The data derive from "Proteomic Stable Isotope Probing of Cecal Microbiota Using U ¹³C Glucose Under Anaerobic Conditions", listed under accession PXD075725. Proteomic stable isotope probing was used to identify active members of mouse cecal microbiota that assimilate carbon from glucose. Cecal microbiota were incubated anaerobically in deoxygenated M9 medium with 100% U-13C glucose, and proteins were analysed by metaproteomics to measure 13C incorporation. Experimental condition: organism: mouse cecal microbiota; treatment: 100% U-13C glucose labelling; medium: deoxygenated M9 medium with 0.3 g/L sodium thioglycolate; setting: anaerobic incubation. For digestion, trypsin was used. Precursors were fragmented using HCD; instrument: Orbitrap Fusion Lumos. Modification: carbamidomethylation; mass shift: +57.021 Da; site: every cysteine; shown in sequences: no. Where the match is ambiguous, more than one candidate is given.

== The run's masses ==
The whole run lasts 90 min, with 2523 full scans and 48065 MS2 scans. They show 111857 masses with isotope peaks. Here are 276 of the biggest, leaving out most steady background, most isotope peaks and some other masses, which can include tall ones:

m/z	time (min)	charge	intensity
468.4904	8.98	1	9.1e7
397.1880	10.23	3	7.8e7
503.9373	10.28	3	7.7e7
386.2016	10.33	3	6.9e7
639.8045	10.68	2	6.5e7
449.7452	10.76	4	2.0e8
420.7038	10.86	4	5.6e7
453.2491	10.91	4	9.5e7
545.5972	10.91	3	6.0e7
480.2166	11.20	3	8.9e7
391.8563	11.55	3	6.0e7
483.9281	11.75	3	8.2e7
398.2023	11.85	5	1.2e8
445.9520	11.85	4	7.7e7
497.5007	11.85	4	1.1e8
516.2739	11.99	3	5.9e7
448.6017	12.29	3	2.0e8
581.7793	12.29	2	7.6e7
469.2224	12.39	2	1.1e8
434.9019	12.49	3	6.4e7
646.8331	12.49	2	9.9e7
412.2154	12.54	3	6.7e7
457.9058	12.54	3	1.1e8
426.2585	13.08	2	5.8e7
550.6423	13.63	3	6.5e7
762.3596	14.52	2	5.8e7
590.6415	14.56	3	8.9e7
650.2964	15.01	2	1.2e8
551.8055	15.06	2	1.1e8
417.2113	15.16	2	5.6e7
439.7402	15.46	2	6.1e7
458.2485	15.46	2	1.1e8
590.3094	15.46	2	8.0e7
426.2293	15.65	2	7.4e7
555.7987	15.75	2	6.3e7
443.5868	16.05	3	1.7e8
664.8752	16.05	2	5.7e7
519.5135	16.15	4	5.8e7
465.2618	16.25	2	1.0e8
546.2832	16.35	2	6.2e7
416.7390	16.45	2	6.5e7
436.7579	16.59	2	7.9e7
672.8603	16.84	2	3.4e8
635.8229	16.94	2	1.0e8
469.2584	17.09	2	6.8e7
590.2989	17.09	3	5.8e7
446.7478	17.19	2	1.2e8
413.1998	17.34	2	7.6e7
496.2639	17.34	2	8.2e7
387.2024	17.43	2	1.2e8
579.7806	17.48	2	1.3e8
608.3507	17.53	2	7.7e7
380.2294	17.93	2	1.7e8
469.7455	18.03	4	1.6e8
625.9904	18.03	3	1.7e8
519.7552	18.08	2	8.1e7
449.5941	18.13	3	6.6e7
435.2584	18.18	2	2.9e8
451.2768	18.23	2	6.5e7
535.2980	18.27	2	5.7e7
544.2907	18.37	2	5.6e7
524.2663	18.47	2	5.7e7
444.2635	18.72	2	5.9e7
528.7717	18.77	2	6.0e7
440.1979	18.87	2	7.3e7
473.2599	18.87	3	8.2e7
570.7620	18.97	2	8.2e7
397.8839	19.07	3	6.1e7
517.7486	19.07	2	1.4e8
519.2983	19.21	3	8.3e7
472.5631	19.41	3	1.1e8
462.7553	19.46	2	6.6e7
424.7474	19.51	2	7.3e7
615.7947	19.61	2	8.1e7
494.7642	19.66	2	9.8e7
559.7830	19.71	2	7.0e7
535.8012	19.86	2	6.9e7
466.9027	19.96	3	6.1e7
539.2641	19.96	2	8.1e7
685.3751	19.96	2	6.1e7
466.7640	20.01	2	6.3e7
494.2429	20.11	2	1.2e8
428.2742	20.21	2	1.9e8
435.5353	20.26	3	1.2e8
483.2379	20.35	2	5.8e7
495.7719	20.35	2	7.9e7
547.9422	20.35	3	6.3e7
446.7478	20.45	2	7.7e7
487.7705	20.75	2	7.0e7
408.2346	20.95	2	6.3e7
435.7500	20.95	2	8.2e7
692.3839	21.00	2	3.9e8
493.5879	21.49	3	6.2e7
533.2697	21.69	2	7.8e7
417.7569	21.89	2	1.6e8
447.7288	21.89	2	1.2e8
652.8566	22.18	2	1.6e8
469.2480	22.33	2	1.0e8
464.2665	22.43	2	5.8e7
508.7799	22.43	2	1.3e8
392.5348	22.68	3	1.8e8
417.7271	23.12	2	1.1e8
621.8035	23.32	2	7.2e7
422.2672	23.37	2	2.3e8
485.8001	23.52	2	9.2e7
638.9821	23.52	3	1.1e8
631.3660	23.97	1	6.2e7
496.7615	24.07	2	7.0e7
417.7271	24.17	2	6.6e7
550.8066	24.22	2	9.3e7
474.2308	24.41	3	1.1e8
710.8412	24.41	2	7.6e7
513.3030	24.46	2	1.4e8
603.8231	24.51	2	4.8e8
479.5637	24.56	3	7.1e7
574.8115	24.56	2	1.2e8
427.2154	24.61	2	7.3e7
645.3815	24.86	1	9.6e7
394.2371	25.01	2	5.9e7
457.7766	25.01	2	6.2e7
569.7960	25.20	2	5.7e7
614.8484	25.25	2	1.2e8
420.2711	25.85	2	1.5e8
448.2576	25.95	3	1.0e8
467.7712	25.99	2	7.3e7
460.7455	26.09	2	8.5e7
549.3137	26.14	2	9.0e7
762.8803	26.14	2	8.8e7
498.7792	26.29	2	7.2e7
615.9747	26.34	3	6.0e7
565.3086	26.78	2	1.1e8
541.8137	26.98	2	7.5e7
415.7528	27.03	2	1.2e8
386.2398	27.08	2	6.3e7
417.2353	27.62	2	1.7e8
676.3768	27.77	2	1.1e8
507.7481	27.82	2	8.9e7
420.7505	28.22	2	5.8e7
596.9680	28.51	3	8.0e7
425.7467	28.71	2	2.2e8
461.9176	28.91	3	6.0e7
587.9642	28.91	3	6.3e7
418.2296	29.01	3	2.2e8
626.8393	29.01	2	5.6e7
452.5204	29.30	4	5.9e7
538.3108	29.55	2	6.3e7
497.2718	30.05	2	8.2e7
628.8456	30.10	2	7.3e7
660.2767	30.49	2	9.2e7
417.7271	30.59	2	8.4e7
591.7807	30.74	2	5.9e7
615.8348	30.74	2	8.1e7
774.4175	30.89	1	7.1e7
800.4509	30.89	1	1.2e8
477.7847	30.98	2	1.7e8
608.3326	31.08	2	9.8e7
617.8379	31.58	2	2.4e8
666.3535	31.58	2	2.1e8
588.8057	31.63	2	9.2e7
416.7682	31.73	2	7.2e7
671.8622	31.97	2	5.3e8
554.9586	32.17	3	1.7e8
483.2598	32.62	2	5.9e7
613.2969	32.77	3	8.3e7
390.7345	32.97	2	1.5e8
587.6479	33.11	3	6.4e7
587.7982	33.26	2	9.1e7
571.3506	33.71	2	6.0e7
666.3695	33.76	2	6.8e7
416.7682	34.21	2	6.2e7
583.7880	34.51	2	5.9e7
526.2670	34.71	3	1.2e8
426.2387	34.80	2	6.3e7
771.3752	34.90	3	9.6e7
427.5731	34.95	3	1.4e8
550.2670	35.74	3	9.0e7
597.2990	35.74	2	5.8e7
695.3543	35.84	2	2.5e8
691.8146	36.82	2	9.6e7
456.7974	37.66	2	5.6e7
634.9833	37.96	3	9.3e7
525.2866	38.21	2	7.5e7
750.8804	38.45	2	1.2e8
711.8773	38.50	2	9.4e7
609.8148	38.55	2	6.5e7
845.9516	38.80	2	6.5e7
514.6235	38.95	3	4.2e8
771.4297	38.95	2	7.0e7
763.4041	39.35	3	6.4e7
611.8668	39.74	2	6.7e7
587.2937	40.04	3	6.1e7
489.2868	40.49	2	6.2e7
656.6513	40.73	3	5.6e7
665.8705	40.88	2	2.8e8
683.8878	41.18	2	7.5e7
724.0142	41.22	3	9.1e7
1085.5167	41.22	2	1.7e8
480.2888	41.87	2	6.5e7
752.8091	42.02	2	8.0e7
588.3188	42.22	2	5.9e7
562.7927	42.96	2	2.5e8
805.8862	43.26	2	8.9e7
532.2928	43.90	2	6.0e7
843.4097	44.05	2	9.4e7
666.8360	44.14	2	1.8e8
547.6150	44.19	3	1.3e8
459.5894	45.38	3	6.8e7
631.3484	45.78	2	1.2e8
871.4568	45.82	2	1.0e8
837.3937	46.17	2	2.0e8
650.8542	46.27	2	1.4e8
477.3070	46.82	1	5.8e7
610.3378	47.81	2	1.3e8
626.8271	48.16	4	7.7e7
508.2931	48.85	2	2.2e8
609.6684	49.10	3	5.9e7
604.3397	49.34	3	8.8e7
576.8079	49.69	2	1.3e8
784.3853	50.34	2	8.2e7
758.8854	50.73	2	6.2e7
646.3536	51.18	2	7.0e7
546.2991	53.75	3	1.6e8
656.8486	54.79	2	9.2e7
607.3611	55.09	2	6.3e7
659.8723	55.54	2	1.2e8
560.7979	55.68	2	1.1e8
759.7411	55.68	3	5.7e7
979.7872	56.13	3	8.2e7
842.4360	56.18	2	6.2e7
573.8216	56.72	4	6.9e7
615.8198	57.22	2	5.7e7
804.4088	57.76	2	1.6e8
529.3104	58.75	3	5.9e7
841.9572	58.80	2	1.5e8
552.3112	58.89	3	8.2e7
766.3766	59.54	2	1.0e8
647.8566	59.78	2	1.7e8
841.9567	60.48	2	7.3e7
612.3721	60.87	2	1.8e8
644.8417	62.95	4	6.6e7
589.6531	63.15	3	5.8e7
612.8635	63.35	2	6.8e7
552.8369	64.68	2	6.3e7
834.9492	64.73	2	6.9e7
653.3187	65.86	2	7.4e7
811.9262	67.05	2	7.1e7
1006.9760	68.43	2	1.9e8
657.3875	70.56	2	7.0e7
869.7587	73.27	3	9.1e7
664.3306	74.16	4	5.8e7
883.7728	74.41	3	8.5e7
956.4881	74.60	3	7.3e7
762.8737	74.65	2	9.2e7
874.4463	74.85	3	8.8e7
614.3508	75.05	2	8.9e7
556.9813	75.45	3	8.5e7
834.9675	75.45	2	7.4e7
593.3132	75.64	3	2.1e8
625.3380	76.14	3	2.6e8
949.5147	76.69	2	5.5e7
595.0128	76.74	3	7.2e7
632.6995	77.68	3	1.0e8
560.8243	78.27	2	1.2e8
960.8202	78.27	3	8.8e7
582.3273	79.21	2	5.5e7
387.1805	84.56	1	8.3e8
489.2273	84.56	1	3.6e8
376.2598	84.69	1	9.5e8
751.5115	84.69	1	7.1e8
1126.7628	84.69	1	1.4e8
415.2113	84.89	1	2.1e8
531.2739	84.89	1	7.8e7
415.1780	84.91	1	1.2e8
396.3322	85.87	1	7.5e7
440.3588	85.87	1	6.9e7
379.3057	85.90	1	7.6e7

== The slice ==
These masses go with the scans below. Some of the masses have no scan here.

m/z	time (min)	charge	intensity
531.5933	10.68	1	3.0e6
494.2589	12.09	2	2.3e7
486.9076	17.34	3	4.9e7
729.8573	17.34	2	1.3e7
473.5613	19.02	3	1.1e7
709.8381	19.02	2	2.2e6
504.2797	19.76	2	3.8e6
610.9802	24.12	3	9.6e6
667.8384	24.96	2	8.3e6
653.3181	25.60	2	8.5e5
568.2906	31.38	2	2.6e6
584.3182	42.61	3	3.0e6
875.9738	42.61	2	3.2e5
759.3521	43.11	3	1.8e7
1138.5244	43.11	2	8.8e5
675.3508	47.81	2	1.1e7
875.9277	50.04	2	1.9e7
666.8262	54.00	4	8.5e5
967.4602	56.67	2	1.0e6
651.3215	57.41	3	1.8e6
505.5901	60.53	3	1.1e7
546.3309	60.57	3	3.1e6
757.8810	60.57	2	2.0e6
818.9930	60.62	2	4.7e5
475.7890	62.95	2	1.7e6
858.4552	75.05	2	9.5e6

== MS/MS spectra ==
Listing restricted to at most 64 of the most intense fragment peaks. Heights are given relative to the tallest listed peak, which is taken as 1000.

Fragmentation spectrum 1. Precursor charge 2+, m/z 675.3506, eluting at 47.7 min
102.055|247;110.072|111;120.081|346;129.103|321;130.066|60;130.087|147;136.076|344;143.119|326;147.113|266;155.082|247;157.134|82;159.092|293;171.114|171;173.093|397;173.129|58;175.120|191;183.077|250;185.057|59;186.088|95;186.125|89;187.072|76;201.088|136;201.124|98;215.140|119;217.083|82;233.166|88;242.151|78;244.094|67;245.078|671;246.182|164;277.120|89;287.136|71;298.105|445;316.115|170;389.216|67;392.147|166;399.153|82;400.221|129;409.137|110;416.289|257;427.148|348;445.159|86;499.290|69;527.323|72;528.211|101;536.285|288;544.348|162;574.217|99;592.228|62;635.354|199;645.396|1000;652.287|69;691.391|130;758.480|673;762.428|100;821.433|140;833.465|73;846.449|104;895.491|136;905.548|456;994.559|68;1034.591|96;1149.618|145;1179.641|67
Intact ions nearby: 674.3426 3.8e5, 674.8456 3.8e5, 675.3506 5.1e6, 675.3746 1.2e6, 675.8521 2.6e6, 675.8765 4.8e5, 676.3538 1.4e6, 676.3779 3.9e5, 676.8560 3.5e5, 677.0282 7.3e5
Possible identities:
#1 EADEFITQGLVK - 0.99
Annotation:
- y6+, 645.396
- y7+, 758.480
- int. DE, 245.078
- y8+, 905.548
- b3-H2O+, 298.105
- a2+, 173.093
- b4-H2O+, 427.148
- imm F, 120.081
- int. GL-CO, 143.119
- y1-H2O+, 129.103
- y1+, 147.113
- y4+, 416.289
- b2-H2O+, 183.077
- a1+, 102.055
- int. GL, 171.114
- b3+, 316.115
- int. DEF, 392.147
- y2+, 246.182
- y5+, 544.348
- y1-NH3+, 130.087
- y10+, 1149.618
- b2+, 201.088
- int. ITQG, 400.221
- int. IT, 215.140
- b5-H2O+, 574.217
- y9+, 1034.591
- int. QG, 186.088
- int. EF, 277.120
- b4+, 445.159
- int. DE-CO, 217.083
- int. AD, 187.072
- y5-NH3+, 527.323
- int. TQG, 287.136
- b5+, 592.228

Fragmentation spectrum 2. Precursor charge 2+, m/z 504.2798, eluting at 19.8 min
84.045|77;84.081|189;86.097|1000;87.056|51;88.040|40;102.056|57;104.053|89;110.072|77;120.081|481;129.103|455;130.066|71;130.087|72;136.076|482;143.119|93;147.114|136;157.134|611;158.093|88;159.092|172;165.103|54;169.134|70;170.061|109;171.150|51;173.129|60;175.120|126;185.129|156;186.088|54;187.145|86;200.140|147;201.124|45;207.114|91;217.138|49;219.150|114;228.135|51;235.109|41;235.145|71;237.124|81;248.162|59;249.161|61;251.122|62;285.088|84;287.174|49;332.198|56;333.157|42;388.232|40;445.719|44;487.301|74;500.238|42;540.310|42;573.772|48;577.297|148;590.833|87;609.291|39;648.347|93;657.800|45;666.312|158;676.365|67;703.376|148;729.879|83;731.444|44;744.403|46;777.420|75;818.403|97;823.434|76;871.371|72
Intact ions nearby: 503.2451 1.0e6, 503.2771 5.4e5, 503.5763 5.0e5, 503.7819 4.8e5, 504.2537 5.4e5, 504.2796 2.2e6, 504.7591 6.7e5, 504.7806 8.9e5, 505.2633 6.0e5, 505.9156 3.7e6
Possible identities:
#1 IAFVGSTGAGK - 0.75
#2 LAFVGSTGAGK - 0.25
The I/L forms fit the peaks equally well.
Annotation for the first candidate:
- imm L/I, 86.097
- a2+, 157.134
- imm F, 120.081
- y1-H2O+, 129.103
- imm K-NH3, 84.081
- b2+, 185.129
- y7+, 577.297
- y1+, 147.114
- y9+, 823.434
- y1-NH3+, 130.087
- b7+, 676.365
- b3+, 332.198
- int. GAG, 186.088

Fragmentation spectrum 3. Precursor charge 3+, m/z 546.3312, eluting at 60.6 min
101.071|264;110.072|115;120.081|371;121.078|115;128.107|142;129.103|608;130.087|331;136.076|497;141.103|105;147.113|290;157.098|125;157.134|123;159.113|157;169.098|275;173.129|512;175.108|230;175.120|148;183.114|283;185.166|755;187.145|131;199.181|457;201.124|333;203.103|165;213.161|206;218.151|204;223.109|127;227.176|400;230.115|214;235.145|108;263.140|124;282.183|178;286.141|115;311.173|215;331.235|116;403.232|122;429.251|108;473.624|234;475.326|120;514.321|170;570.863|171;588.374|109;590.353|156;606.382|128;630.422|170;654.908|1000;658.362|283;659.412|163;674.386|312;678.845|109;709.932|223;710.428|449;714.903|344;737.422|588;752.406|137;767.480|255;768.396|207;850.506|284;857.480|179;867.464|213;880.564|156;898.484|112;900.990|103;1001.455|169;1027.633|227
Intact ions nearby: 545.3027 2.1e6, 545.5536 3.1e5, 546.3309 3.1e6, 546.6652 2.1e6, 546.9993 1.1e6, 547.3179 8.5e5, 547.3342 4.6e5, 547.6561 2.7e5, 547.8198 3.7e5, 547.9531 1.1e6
Possible identities:
#1 VTQPAIFLHSVILAK - 0.99
Annotation:
- y12++, 654.908
- y1-H2O+, 129.103
- a2+, 173.129
- int. IL-CO, 199.181
- b13++, 710.428
- int. IL, 227.176
- imm F, 120.081
- b2+, 201.124
- y1-NH3+, 130.087
- y1+, 147.113
- b2-H2O+, 183.114
- int. PA, 169.098
- imm Q, 101.071
- y7+, 767.480
- y9+, 1027.633
- y13-H2O++, 709.932
- b3-H2O+, 311.173
- int. TQ, 230.115
- y2+, 218.151
- int. PAI, 282.183
- y10++, 570.863
- y6+, 630.422
- y9++, 514.321
- y8+, 880.564
- y11++, 606.382
- y3+, 331.235
- imm H, 110.072
- int. PAIF, 429.251
- int. PA-CO, 141.103
Further peaks fit a co-eluting peptide: IVYSPIHGTGGMLIFDSLKK (4+), giving b2+ 213.161, y4+ 475.326, y5+ 590.353, y6+ 737.422, y7+ 850.506

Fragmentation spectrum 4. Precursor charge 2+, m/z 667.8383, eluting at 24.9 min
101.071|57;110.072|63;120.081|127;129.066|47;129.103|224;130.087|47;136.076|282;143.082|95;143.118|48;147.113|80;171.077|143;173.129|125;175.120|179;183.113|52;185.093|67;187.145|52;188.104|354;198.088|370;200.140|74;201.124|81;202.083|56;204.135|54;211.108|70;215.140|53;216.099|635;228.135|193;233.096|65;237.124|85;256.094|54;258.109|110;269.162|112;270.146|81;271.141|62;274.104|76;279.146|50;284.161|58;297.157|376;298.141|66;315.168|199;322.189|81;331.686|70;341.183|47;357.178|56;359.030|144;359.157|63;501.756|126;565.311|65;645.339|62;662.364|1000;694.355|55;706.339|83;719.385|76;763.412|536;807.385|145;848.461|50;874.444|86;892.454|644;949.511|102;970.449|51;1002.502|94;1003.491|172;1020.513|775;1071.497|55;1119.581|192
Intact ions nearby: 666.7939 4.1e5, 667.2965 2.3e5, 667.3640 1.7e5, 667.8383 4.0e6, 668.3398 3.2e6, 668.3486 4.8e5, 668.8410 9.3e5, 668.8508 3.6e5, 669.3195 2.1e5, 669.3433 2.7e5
Possible identities:
#1 NTVQETPGSVFR - 0.99
Annotation:
- y6+, 662.364
- y9+, 1020.513
- y8+, 892.454
- b2+, 216.099
- y7+, 763.412
- b3-H2O+, 297.157
- b2-H2O+, 198.088
- a2+, 188.104
- b3+, 315.168
- int. VQ, 228.135
- y10+, 1119.581
- y1+, 175.120
- y9-NH3+, 1003.491
- imm F, 120.081
- y9-H2O++, 501.756
- int. TV-CO, 173.129
- int. QE, 258.109
- y9-H2O+, 1002.502
- y8-H2O+, 874.444
- int. TV, 201.124
- y2+, 322.189
- int. VQ-CO, 200.140
- y6++, 331.686
- b3-NH3+, 298.141
- y5+, 565.311
- int. QET, 359.157
- y6-NH3+, 645.339
- imm Q, 101.071
- int. VQE, 357.178
- int. TV-H2O, 183.113
- int. PGSV, 341.183

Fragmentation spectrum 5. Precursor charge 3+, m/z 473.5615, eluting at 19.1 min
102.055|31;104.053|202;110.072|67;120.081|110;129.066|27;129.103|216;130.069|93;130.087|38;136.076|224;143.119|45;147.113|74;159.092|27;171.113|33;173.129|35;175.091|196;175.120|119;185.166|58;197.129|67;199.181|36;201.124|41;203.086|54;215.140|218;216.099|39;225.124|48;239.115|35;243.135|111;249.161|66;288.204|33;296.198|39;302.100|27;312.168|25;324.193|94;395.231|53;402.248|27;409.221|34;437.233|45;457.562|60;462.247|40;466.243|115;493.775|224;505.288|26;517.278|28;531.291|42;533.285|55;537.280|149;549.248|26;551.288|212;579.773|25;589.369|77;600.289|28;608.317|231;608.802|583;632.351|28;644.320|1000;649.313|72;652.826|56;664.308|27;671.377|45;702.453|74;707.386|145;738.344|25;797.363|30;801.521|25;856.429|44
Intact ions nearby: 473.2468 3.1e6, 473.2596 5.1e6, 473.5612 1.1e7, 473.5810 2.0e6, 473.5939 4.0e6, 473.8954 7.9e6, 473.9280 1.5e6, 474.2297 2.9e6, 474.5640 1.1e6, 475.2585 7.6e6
Possible identities:
#1 MADDIARDENIR - 0.99
Annotation:
- y11++, 644.320
- y10++, 608.802
- y8++, 493.775
- y9++, 551.288
- imm M, 104.053
- a2+, 175.091
- y1+, 175.120
- b2+, 203.086
- y7++, 437.233
- y7-NH3+, 856.429
- y4+, 531.291
- y2+, 288.204
- imm E, 102.055
- y10-NH3++, 600.289
- y3+, 402.248
- int. ADD, 302.100

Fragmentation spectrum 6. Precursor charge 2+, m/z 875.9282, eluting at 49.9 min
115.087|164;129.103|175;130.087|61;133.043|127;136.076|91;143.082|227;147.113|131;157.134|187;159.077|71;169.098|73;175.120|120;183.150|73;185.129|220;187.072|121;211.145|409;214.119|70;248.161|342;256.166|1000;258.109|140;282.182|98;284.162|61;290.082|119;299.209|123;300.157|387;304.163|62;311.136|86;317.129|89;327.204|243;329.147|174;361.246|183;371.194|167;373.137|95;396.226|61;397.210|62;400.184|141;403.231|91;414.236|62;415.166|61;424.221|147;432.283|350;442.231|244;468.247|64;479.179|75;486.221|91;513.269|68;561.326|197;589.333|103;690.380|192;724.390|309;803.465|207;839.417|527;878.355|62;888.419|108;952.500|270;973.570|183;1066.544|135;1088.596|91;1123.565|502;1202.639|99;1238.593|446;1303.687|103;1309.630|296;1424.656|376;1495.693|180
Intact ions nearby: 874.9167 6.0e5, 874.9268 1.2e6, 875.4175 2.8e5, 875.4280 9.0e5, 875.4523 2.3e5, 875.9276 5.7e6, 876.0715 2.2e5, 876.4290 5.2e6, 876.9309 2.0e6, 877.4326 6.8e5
Possible identities:
#1 AALADADGNIDYEALTK - 0.99
Annotation:
- b3+, 256.166
- y7+, 839.417
- y10+, 1123.565
- y11+, 1238.593
- int. LAD, 300.157
- y13+, 1424.656
- y4+, 432.283
- y2+, 248.161
- y6+, 724.390
- y12+, 1309.630
- y8+, 952.500
- b5+, 442.231
- b4+, 327.204
- b2+, 143.082
- int. AL, 185.129
- y5+, 561.326
- int. AL-CO, 157.134
- y3+, 361.246
- y14+, 1495.693
- y1-H2O+, 129.103
- int. ALAD, 371.194
- a2+, 115.087
- b5-H2O+, 424.221
- int. DGNI, 400.184
- int. ADA, 258.109
- y9+, 1066.544
- y1+, 147.113
- a4+, 299.209
- int. AD, 187.072
- int. ADAD, 373.137
- imm Y, 136.076
- int. DYEA, 479.179
- int. AD-CO, 159.077
- b6+, 513.269
- a5+, 414.236
- y1-NH3+, 130.087

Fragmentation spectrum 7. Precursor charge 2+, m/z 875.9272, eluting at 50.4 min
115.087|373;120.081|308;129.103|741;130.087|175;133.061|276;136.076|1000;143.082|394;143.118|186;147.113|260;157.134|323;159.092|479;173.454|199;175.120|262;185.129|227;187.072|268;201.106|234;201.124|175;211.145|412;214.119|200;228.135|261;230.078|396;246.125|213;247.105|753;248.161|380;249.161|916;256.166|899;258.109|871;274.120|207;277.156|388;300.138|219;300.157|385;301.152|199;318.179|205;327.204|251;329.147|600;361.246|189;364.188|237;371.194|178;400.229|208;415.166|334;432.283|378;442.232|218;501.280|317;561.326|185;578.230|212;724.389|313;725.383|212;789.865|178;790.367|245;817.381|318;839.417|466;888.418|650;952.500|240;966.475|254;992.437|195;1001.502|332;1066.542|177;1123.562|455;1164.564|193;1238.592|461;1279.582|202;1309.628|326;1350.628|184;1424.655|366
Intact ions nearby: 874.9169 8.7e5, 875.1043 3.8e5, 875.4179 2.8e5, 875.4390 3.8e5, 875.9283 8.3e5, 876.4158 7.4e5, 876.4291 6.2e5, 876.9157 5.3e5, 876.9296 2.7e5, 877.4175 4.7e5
The same precursor as scan 6 and at about the same time. Shared peaks include scan 6's y6+, y7+, y8+, y9+, y10+, y11+, y12+ and y13+.
Possible identities:
#1 AALADADGNIDYEALTK - 0.99
Annotation:
- imm Y, 136.076
- b3+, 256.166
- int. ADA, 258.109
- y1-H2O+, 129.103
- y7+, 839.417
- y11+, 1238.592
- y10+, 1123.562
- b2+, 143.082
- int. LAD, 300.157
- y2+, 248.161
- y4+, 432.283
- a2+, 115.087
- y13+, 1424.655
- y12+, 1309.628
- y6+, 724.389
- y1+, 147.113
- b4+, 327.204
- y8+, 952.500
- b5+, 442.232
- y3+, 361.246
- y5+, 561.326
- int. ALAD, 371.194
- y9+, 1066.542
- y1-NH3+, 130.087

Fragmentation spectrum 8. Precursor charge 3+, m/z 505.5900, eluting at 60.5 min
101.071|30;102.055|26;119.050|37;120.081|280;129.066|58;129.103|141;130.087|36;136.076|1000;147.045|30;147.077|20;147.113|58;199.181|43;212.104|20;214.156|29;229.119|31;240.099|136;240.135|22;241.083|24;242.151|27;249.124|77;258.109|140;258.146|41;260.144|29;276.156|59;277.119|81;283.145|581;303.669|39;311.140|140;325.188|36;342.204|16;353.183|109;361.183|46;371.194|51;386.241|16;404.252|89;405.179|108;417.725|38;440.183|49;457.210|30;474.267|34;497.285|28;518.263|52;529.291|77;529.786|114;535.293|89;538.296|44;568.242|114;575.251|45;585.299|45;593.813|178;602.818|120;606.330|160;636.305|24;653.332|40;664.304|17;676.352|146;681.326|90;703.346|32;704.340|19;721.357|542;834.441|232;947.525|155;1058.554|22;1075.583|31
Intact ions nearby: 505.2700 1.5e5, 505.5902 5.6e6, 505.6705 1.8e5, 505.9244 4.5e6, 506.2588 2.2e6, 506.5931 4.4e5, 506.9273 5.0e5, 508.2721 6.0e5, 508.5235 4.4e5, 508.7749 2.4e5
Possible identities:
#1 YFEALIDQMKEK - 0.99
Annotation:
- imm Y, 136.076
- a2+, 283.145
- imm F, 120.081
- y10-H2O++, 593.813
- y11++, 676.352
- y1-H2O+, 129.103
- b2+, 311.140
- y10++, 602.818
- y9-NH3++, 529.786
- y4+, 535.293
- y3+, 404.252
- int. FE, 277.119
- int. FE-CO, 249.124
- y9-H2O++, 529.291
- y2+, 276.156
- y1+, 147.113
- y4-NH3+, 518.263
- b3+, 440.183
- y9++, 538.296
- y2-H2O+, 258.146
- y1-NH3+, 130.087
- int. ID, 229.119
- y9+, 1075.583
- imm Q, 101.071
- int. MK, 260.144
- imm E, 102.055
- y9-NH3+, 1058.554
- int. LID, 342.204
- y3-H2O+, 386.241

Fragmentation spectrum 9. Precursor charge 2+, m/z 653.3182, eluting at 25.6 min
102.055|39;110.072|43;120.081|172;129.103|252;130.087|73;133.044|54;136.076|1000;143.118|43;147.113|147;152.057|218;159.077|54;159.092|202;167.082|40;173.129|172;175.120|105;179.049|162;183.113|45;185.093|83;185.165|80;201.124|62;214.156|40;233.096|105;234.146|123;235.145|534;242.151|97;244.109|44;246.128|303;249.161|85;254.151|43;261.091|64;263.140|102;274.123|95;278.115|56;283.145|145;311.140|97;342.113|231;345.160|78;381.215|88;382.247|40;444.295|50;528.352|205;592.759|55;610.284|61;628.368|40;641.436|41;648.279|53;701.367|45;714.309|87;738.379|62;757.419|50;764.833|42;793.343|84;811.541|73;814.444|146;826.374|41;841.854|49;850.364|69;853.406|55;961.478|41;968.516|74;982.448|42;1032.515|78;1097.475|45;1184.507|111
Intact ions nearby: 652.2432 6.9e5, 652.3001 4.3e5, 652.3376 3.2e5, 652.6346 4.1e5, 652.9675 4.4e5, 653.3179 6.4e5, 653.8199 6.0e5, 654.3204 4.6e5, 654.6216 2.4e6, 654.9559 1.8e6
Possible identities:
#1 CIAM[Oxidation]GPTDGLVR - 0.90
Annotation:
- a2+, 246.128
- y8+, 814.444
- y1+, 175.120
- b2+, 274.123
- b3+, 345.160
- y10+, 1032.515
- y10-CH4SO+, 968.516
- a1+, 133.044
- y4+, 444.295
- y7+, 757.419
- y9+, 961.478

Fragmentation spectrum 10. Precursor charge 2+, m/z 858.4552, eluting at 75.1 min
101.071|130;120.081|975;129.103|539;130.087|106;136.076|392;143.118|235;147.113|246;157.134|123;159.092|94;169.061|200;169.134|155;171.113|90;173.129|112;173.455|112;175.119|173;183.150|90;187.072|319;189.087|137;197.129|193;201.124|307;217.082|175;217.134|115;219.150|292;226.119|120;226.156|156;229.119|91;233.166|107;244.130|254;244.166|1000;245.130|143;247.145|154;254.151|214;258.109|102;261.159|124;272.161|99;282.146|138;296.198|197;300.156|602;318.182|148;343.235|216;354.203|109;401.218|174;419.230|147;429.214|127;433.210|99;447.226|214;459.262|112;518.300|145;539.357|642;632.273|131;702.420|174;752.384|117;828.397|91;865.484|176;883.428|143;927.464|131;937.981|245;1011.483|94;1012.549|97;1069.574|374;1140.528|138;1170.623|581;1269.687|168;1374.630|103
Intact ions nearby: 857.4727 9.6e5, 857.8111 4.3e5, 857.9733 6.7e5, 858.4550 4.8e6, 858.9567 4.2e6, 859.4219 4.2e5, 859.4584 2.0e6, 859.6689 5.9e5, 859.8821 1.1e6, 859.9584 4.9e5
Possible identities:
#1 EGIFVTGFYYPVVPK - 0.99
Annotation:
- y2+, 244.166
- imm F, 120.081
- y5+, 539.357
- b3+, 300.156
- y10+, 1170.623
- y1-H2O+, 129.103
- imm Y, 136.076
- y9+, 1069.574
- b2+, 187.072
- int. VT, 201.124
- int. FV-CO, 219.150
- y1+, 147.113
- int. GI-CO, 143.118
- y3+, 343.235
- b4+, 447.226
- b2-H2O+, 169.061
- int. PVV, 296.198
- int. PV, 197.129
- y7+, 865.484
- y6+, 702.420
- y11+, 1269.687
- y2-H2O+, 226.156
- int. PV-CO, 169.134
- int. FV, 247.145
- int. GIF, 318.182
- a4+, 419.230
- b3-H2O+, 282.146
- b4-H2O+, 429.214
- int. IF, 261.159
- int. YPVV, 459.262
- int. VT-CO, 173.129
- int. IF-CO, 233.166
- y1-NH3+, 130.087
- a3+, 272.161
- y8+, 1012.549
- int. GI, 171.113

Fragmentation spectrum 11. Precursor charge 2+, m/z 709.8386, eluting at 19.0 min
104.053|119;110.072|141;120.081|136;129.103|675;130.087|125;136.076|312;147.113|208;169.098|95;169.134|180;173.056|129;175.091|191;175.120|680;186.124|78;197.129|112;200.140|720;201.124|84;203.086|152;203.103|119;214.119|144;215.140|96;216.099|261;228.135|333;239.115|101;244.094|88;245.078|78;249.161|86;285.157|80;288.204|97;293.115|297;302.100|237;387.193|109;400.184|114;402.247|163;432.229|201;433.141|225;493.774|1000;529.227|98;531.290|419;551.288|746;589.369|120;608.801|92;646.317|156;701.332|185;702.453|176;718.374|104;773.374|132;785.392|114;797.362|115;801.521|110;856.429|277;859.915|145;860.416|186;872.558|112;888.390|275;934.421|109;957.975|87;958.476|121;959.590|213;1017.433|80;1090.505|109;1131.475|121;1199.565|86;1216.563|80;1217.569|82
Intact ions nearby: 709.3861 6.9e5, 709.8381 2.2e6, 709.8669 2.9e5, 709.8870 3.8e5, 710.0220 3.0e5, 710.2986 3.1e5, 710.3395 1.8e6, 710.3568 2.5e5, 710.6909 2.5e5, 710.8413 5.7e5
The same neutral mass as scan 5, in a different charge state and at about the same time. The peaks in common include that scan's b2+, y1+, y2+, y3+, y4+, y8++, y9++ and y10++.
Possible identities:
#1 MADDIARDENIR - 0.99
Annotation:
- y8++, 493.774
- y9++, 551.288
- int. NI-CO, 200.140
- y1+, 175.120
- y4+, 531.290
- int. NI, 228.135
- y7-NH3+, 856.429
- b8+, 888.390
- int. ADD, 302.100
- b4+, 433.141
- a2+, 175.091
- precursor-NH3++, 701.332
- y3+, 402.247
- y5+, 646.317
- b2+, 203.086
- b10+, 1131.475
- imm M, 104.053
- y6-NH3+, 785.392
- y2+, 288.204
- y10++, 608.801
- int. EN, 244.094
- y10-NH3+, 1199.565
- b9+, 1017.433
- int. DE, 245.078
Further peaks fit a co-eluting peptide: TNNESAVLSNLKK (2+), giving y1+ 147.113, b2+ 216.099, y5+ 589.369, y6+ 702.453, y7+ 801.521, y8+ 872.558, y9+ 959.590

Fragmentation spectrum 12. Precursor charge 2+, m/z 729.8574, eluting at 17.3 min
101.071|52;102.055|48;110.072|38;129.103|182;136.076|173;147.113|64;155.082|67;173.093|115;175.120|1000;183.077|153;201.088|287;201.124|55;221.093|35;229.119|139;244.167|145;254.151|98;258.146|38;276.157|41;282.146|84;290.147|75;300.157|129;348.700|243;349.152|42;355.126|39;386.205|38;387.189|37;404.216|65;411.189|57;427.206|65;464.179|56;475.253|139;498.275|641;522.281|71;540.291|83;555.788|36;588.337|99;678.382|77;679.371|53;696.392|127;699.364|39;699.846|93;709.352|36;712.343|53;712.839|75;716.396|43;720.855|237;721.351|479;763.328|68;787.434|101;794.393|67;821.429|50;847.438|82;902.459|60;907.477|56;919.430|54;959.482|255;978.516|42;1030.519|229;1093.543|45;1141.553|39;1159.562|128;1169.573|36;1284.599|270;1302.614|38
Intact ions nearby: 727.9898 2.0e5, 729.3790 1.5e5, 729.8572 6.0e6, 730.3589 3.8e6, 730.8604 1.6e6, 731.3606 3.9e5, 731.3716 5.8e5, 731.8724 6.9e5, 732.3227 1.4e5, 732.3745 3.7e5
Possible identities:
#1 YGQDALDRLHDR - 0.99
Annotation:
- y1+, 175.120
- y8++, 498.275
- precursor-NH3++, 721.351
- b11+, 1284.599
- precursor-H2O++, 720.855
- imm Y, 136.076
- int. LD, 229.119
- int. DAL, 300.157
- y5+, 696.392
- y4+, 540.291
- y5-H2O+, 678.382
- y2+, 290.147
- y4-H2O+, 522.281
- b7+, 763.328
- y6-NH3+, 794.393
- y3+, 427.206
- y7-NH3+, 907.477
- b4+, 464.179
- int. LD-CO, 201.124
- b8+, 919.430
- y5-NH3+, 679.371
- imm Q, 101.071
- y9-NH3+, 1093.543
- y8-NH3+, 978.516
- b3+, 349.152
- imm H, 110.072
- b10+, 1169.573
- y9++, 555.788
- b2+, 221.093

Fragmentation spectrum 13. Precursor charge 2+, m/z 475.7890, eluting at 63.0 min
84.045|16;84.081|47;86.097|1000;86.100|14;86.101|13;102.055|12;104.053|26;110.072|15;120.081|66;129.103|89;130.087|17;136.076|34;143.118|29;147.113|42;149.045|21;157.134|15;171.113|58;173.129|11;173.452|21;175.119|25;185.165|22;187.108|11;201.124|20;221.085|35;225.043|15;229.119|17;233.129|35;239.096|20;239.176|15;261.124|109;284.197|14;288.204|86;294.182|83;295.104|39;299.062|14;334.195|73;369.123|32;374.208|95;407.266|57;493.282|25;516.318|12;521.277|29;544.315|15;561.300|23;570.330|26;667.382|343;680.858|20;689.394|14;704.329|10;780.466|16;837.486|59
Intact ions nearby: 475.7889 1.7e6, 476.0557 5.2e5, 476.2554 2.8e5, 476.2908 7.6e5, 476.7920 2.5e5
Possible identities:
#1 LGIPYIFK - 0.99
Annotation:
- imm L/I, 86.097
- y5+, 667.382
- int. PY, 261.124
- int. IPY, 374.208
- y1-H2O+, 129.103
- y2+, 294.182
- y5++, 334.195
- imm F, 120.081
- y7+, 837.486
- b2+, 171.113
- y3+, 407.266
- imm K-NH3, 84.081
- y1+, 147.113
- int. PY-CO, 233.129
- imm Y, 136.076
- a2+, 143.118
- int. PYIF, 521.277
- y4+, 570.330
- y1-NH3+, 130.087
- y6+, 780.466
- b5+, 544.315
- b3+, 284.197
- a5+, 516.318

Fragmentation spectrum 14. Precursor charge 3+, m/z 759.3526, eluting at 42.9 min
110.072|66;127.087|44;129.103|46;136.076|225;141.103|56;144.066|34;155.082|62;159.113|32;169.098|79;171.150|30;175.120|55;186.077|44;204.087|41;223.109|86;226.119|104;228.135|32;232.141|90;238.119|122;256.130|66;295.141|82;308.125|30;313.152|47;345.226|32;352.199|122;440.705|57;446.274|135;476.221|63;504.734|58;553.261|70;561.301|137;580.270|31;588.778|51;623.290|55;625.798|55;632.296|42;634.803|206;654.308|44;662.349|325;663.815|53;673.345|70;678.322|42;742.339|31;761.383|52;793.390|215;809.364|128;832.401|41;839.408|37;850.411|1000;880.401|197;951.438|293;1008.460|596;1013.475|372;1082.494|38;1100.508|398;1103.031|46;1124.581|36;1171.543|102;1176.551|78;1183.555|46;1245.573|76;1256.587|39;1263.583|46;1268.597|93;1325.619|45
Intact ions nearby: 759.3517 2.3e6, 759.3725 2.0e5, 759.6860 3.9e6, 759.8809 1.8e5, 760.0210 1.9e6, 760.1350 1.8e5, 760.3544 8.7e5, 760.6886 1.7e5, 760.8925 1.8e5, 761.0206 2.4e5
Possible identities:
#1 TLHPDNMAAGPASYGMTDTLGR - 0.99
Annotation:
- y8+, 850.411
- b10+, 1008.460
- y10+, 1100.508
- y9+, 1013.475
- y6+, 662.349
- b9+, 951.438
- imm Y, 136.076
- y7+, 793.390
- y12++, 634.803
- b8+, 880.401
- y5+, 561.301
- y4+, 446.274
- b7+, 809.364
- int. PAS-H2O, 238.119
- b3+, 352.199
- int. AGP, 226.119
- y11+, 1171.543
- y12+, 1268.597
- y2+, 232.141
- int. PA, 169.098
- b12+, 1176.551
- b13-H2O+, 1245.573
- b11++, 553.261
- int. PAS, 256.130
- imm H, 110.072
- b9++, 476.221
- int. GP, 155.082
- b10++, 504.734
- b8++, 440.705
- int. PA-CO, 141.103
- b13-H2O++, 623.290
- y1+, 175.120
- y12-H2O++, 625.798
- b12++, 588.778
- int. GPAS, 313.152
- b13+, 1263.583
- y13+, 1325.619
- int. GP-CO, 127.087
- y13-H2O++, 654.308
- b13++, 632.296
- b6+, 678.322
- y8-H2O+, 832.401
- y10-H2O+, 1082.494
- y3+, 345.226
- b12-NH3++, 580.270
- b15++, 742.339
- int. SYG, 308.125

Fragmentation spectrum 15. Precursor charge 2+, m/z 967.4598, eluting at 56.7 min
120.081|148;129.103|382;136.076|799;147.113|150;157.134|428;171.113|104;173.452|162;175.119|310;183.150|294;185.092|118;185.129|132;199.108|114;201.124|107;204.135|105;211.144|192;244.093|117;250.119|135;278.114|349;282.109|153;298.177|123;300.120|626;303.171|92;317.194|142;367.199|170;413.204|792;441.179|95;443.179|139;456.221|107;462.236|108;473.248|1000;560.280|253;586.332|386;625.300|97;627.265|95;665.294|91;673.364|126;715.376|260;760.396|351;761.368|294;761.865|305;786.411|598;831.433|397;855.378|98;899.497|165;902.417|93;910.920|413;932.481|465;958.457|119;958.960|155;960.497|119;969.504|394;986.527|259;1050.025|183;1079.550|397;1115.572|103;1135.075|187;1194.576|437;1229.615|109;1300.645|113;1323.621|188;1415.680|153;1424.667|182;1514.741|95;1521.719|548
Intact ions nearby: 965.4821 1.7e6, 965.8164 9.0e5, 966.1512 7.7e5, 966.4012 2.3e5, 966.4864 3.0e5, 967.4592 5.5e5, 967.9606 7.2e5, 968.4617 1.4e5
Possible identities:
#1 LPSDPTEDFTASINEAAR - 0.99
Annotation:
- b4+, 413.204
- int. PSD, 300.120
- y14+, 1521.719
- y9+, 932.481
- y11+, 1194.576
- y17++, 910.920
- y8+, 831.433
- y10+, 1079.550
- y7+, 760.396
- y1+, 175.119
- y14++ isotope, 761.865
- a2+, 183.150
- y14++, 761.368
- y5+, 560.280
- b2+, 211.144
- y12+, 1323.621
- y13+, 1424.667
- precursor-H2O++ isotope, 958.960
- int. PSD-H2O, 282.109
- imm F, 120.081
- y3+, 317.194
- int. DPTE, 443.179
- y6+, 673.364
- b3+, 298.177
- precursor-H2O++, 958.457
- int. PS, 185.092
- int. NE, 244.093
- int. PT, 199.108
- int. SI, 201.124
- int. PT-CO, 171.113
- b8+, 855.378
- int. PSDPTE, 627.265

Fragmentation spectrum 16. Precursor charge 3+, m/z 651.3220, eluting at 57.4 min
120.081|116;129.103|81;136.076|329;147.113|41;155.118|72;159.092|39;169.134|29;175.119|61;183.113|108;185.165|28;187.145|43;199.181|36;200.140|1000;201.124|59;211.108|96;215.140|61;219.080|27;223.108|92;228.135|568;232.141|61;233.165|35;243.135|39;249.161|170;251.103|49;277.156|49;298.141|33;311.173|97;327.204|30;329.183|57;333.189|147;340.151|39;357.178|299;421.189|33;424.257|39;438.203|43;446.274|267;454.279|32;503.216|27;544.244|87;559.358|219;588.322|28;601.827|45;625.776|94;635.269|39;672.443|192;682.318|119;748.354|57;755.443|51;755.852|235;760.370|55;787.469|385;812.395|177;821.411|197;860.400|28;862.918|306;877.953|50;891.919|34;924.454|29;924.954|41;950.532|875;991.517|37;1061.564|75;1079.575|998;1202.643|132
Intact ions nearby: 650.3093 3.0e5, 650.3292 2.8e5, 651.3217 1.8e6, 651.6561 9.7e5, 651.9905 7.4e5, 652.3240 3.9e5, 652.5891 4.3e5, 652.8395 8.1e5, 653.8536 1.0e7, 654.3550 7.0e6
Possible identities:
#1 NLTLFLYPDDGDEAGRR - 0.99
Annotation:
- a2+, 200.140
- b2+, 228.135
- imm Y, 136.076
- y15++, 862.918
- y13++, 755.852
- y14++, 812.395
- y12++, 682.318
- imm F, 120.081
- b3-H2O+, 311.173
- b2-NH3+, 211.108
- y11++, 625.776
- y10++, 544.244
- y1+, 175.119
- b3+, 329.183
- y7+, 760.370
- y8++, 438.203
- b4-H2O+, 424.257
- y5+, 588.322

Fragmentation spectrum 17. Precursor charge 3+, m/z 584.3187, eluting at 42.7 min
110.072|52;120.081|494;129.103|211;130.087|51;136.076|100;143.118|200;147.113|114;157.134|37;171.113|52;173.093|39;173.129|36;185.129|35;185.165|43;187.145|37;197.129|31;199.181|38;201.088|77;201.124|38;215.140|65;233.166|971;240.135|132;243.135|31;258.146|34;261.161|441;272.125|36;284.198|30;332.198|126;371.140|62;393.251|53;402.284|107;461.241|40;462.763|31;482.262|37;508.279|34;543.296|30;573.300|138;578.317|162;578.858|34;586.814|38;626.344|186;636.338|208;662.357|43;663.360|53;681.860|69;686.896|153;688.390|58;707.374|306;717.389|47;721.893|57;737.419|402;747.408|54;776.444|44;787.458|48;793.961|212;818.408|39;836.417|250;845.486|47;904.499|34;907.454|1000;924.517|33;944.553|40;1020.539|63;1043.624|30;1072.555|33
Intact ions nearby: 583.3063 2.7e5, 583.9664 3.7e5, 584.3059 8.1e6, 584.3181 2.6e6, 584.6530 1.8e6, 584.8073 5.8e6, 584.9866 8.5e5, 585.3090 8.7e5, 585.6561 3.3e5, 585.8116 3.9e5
Possible identities:
#1 EKIEPVMHVVELAEK - 0.90
Annotation:
- y1-H2O+, 129.103
- y11++, 626.344
- precursor-H2O+++, 578.317
- b2-H2O+, 240.135
- y1+, 147.113
- y12-H2O++, 681.860
- y6+, 688.390
- y13++, 747.408
- imm H, 110.072
- y1-NH3+, 130.087
- y7+, 787.458
- b4-H2O+, 482.262
- b2+, 258.146
- y8+, 924.517
- y8++, 462.763
Further peaks fit a co-eluting peptide: FLAEAGADFVK (2+), giving b2+ 261.161, b3+ 332.198, y3+ 393.251, b4+ 461.241, y4+ 508.279, y6+ 636.338, y7+ 707.374, y8+ 836.417, y9+ 907.454, y10+ 1020.539

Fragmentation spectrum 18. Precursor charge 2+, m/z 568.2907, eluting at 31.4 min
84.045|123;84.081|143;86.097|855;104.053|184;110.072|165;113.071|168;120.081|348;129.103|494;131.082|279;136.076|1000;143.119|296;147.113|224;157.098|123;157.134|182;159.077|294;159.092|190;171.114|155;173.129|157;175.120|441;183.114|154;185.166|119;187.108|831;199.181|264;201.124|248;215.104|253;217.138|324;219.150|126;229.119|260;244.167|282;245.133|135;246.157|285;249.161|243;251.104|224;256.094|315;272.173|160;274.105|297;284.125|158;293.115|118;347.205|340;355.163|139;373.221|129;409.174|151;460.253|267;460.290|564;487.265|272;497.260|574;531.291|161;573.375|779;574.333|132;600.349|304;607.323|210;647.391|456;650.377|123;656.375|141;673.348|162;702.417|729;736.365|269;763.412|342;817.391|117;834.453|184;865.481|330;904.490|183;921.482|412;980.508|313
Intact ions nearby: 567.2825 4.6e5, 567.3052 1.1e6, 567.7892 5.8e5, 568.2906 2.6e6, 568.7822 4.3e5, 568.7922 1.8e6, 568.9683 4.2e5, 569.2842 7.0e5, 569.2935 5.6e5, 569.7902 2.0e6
Possible identities:
#1 DVSAYINPTR - 0.99
Annotation:
- imm Y, 136.076
- imm L/I, 86.097
- a2+, 187.108
- y1+, 175.120
- y8+, 921.482
- y6+, 763.412
- y5+, 600.349
- y4+, 487.265
- b2+, 215.104
- y7+, 834.453
- b3-H2O+, 284.125
- b4-H2O+, 355.163
- y3+, 373.221

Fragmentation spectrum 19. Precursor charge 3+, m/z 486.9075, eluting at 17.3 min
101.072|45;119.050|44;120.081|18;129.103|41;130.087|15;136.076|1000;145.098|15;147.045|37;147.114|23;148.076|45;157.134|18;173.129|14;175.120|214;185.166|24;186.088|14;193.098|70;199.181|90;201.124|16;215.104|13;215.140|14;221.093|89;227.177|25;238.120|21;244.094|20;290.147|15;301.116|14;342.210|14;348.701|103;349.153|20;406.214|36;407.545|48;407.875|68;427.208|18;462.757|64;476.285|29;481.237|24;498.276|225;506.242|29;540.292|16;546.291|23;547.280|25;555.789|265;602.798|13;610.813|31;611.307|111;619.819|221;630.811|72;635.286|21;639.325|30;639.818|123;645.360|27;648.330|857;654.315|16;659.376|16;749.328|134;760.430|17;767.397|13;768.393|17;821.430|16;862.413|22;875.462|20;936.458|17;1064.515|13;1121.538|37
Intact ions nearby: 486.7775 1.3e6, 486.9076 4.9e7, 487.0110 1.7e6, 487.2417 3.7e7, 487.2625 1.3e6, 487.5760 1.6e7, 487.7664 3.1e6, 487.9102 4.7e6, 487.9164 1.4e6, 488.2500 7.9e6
The same neutral mass as scan 12, at another charge and at about the same time. Recurring here: that scan's b2+, b3+, y1+, y2+, y3+, y4+, y8++ and y9++.
Possible identities:
#1 YGQDALDRLHDR - 0.99
Annotation:
- imm Y, 136.076
- y11++, 648.330
- y9++, 555.789
- y8++, 498.276
- y10++, 619.819
- y1+, 175.120
- y11-NH3++, 639.818
- y10-NH3++, 611.307
- y5++, 348.701
- b2+, 221.093
- a2+, 193.098
- y7++, 462.757
- imm Q, 101.072
- y6++, 406.214
- y10-H2O++, 610.813
- y11-H2O++, 639.325
- y9-NH3++, 547.280
- precursor-NH3+++, 481.237
- int. QD, 244.094
- b3+, 349.153
- y3+, 427.208
- y4+, 540.292
- y2+, 290.147
- int. GQD, 301.116
- int. GQ, 186.088

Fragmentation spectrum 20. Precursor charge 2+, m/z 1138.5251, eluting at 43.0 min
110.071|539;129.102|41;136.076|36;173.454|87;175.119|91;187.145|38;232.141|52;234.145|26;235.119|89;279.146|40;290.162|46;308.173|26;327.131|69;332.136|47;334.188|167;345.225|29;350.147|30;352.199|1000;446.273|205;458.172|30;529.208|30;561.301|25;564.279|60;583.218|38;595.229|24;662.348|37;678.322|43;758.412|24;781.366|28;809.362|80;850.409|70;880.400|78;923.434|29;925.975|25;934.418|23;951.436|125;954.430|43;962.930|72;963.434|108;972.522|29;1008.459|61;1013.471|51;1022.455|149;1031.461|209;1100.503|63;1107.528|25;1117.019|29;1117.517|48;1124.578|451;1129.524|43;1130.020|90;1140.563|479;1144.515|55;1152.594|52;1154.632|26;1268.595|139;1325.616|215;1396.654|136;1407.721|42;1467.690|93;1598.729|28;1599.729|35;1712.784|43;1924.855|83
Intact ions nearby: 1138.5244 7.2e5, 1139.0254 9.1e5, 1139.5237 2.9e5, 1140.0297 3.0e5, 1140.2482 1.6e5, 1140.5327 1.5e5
The same neutral mass as scan 14, at another charge and at about the same time. Shared peaks include that scan's y4+, y5+, y6+, y8+, y9+, y10+, y12+ and y13+.
Possible identities:
#1 TLHPDNMAAGPASYGMTDTLGR - 0.99
Annotation:
- b3+, 352.199
- imm H, 110.071
- y13+, 1325.616
- y20++, 1031.461
- y4+, 446.273
- b3-H2O+, 334.188
- y20-H2O++, 1022.455
- y12+, 1268.595
- y14+, 1396.654
- b9+, 951.436
- y19++ isotope, 963.434
- y15+, 1467.690
- y1+, 175.119
- precursor-NH3++, 1130.020
- int. HP, 235.119
- y19+, 1924.855
- b7+, 809.362
- b8+, 880.400
- y19++, 962.930
- y8+, 850.409
- int. PDN, 327.131
- y10+, 1100.503
- b10+, 1008.459
- b5+, 564.279
- y2+, 232.141
- y9+, 1013.471
- precursor-H2O++, 1129.524
- b6+, 678.322
- y17+, 1712.784
- a2+, 187.145
- y6+, 662.348
- imm Y, 136.076
- y16+ isotope, 1599.729
- int. PDNM, 458.172
- int. HPD, 350.147
- int. PDNMA, 529.208
- y3+, 345.225
- y16+, 1598.729
- a7+, 781.366
- y5+, 561.301
- b9-NH3+, 934.418

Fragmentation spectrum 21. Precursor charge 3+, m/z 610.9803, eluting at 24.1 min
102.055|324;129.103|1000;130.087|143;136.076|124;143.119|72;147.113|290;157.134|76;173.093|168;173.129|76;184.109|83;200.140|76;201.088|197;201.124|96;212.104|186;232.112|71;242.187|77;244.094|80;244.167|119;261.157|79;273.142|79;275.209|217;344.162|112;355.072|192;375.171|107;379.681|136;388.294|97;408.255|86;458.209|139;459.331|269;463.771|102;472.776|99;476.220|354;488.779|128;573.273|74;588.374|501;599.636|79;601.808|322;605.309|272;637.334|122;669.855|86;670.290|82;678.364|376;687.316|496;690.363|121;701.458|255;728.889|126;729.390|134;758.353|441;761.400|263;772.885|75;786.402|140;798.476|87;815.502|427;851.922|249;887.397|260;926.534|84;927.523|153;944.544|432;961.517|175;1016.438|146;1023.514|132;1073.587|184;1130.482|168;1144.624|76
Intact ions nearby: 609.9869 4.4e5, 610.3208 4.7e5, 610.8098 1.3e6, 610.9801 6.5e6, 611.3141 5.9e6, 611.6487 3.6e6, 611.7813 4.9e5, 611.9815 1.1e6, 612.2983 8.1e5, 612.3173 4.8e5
Possible identities: unassigned

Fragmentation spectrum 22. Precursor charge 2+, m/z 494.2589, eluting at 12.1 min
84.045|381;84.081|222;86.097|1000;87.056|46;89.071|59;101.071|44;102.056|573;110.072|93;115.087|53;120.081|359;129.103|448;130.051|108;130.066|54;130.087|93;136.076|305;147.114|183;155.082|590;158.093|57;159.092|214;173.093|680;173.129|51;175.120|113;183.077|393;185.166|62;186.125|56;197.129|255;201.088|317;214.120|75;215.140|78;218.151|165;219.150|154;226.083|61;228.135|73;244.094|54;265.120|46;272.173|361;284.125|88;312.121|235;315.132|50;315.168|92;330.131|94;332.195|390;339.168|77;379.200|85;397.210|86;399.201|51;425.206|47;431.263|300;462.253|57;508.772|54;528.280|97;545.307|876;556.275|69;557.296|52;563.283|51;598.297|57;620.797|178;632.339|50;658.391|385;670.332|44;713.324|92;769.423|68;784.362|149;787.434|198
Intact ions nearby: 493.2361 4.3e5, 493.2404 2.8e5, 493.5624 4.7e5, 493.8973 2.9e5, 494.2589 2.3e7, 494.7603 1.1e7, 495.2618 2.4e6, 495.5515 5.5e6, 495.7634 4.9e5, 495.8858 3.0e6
Possible identities:
#1 EAEINVNAK - 0.99
Annotation:
- imm L/I, 86.097
- y5+, 545.307
- a2+, 173.093
- a1+, 102.056
- y1-H2O+, 129.103
- b2-H2O+, 183.077
- y3+, 332.195
- y6+, 658.391
- imm E-H2O, 84.045
- b2+, 201.088
- y4+, 431.263
- b3-H2O+, 312.121
- imm K-NH3, 84.081
- y7+, 787.434
- y1+, 147.114
- y2+, 218.151
- y5-NH3+, 528.280
- b3+, 330.131
- y1-NH3+, 130.087
- y3-NH3+, 315.168
- int. NV, 214.120
- int. IN, 228.135
- y7-H2O+, 769.423
- int. NV-CO, 186.125
- int. NVNA, 399.201
- b4-H2O+, 425.206
- imm N, 87.056

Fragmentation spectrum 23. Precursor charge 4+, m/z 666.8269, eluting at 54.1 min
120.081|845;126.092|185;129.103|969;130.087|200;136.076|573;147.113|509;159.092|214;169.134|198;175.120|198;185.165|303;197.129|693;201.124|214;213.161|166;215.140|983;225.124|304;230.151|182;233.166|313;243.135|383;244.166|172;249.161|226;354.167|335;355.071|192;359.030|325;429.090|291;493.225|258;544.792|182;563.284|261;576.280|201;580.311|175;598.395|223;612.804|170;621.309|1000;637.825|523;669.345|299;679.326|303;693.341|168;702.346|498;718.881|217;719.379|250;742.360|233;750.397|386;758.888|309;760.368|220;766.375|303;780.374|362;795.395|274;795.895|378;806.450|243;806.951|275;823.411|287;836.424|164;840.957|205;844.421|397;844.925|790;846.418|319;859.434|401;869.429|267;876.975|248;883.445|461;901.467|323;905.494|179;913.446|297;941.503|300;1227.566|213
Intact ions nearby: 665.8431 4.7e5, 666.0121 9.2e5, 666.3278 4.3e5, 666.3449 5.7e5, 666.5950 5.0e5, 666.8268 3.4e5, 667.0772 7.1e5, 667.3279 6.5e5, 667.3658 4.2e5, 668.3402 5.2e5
Possible identities:
#1 FIKHEGAWTGNPVANEFTEQFNK - 0.60
Annotation:
- b11++, 621.309
- y1-H2O+, 129.103
- imm F, 120.081
- y1+, 147.113
- a2+, 233.166
- y6+, 766.375
- y7+, 913.446
- y13-H2O++, 760.368
- imm W, 159.092
- y10+, 1227.566
- y1-NH3+, 130.087

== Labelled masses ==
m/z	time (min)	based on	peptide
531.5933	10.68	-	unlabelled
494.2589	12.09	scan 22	EAEINVNAK
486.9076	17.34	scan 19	YGQDALDRLHDR
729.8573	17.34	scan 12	YGQDALDRLHDR
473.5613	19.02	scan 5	MADDIARDENIR
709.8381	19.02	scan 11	MADDIARDENIR
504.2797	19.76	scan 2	IAFVGSTGAGK (I or L uncertain)
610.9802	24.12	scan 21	unlabelled
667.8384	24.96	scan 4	NTVQETPGSVFR
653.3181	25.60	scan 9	CIAM[Oxidation]GPTDGLVR
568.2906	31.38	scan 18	DVSAYINPTR
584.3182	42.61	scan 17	EKIEPVMHVVELAEK
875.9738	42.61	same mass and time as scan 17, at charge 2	EKIEPVMHVVELAEK
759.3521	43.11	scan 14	TLHPDNMAAGPASYGMTDTLGR
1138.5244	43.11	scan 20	TLHPDNMAAGPASYGMTDTLGR
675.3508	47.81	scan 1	EADEFITQGLVK
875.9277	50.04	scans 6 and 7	AALADADGNIDYEALTK
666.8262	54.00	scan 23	FIKHEGAWTGNPVANEFTEQFNK (uncertain)
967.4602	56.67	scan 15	LPSDPTEDFTASINEAAR
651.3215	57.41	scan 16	NLTLFLYPDDGDEAGRR
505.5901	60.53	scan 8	YFEALIDQMKEK
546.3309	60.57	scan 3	VTQPAIFLHSVILAK
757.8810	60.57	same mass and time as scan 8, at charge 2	YFEALIDQMKEK
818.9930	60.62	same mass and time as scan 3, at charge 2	VTQPAIFLHSVILAK
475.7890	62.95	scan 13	LGIPYIFK
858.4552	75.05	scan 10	EGIFVTGFYYPVVPK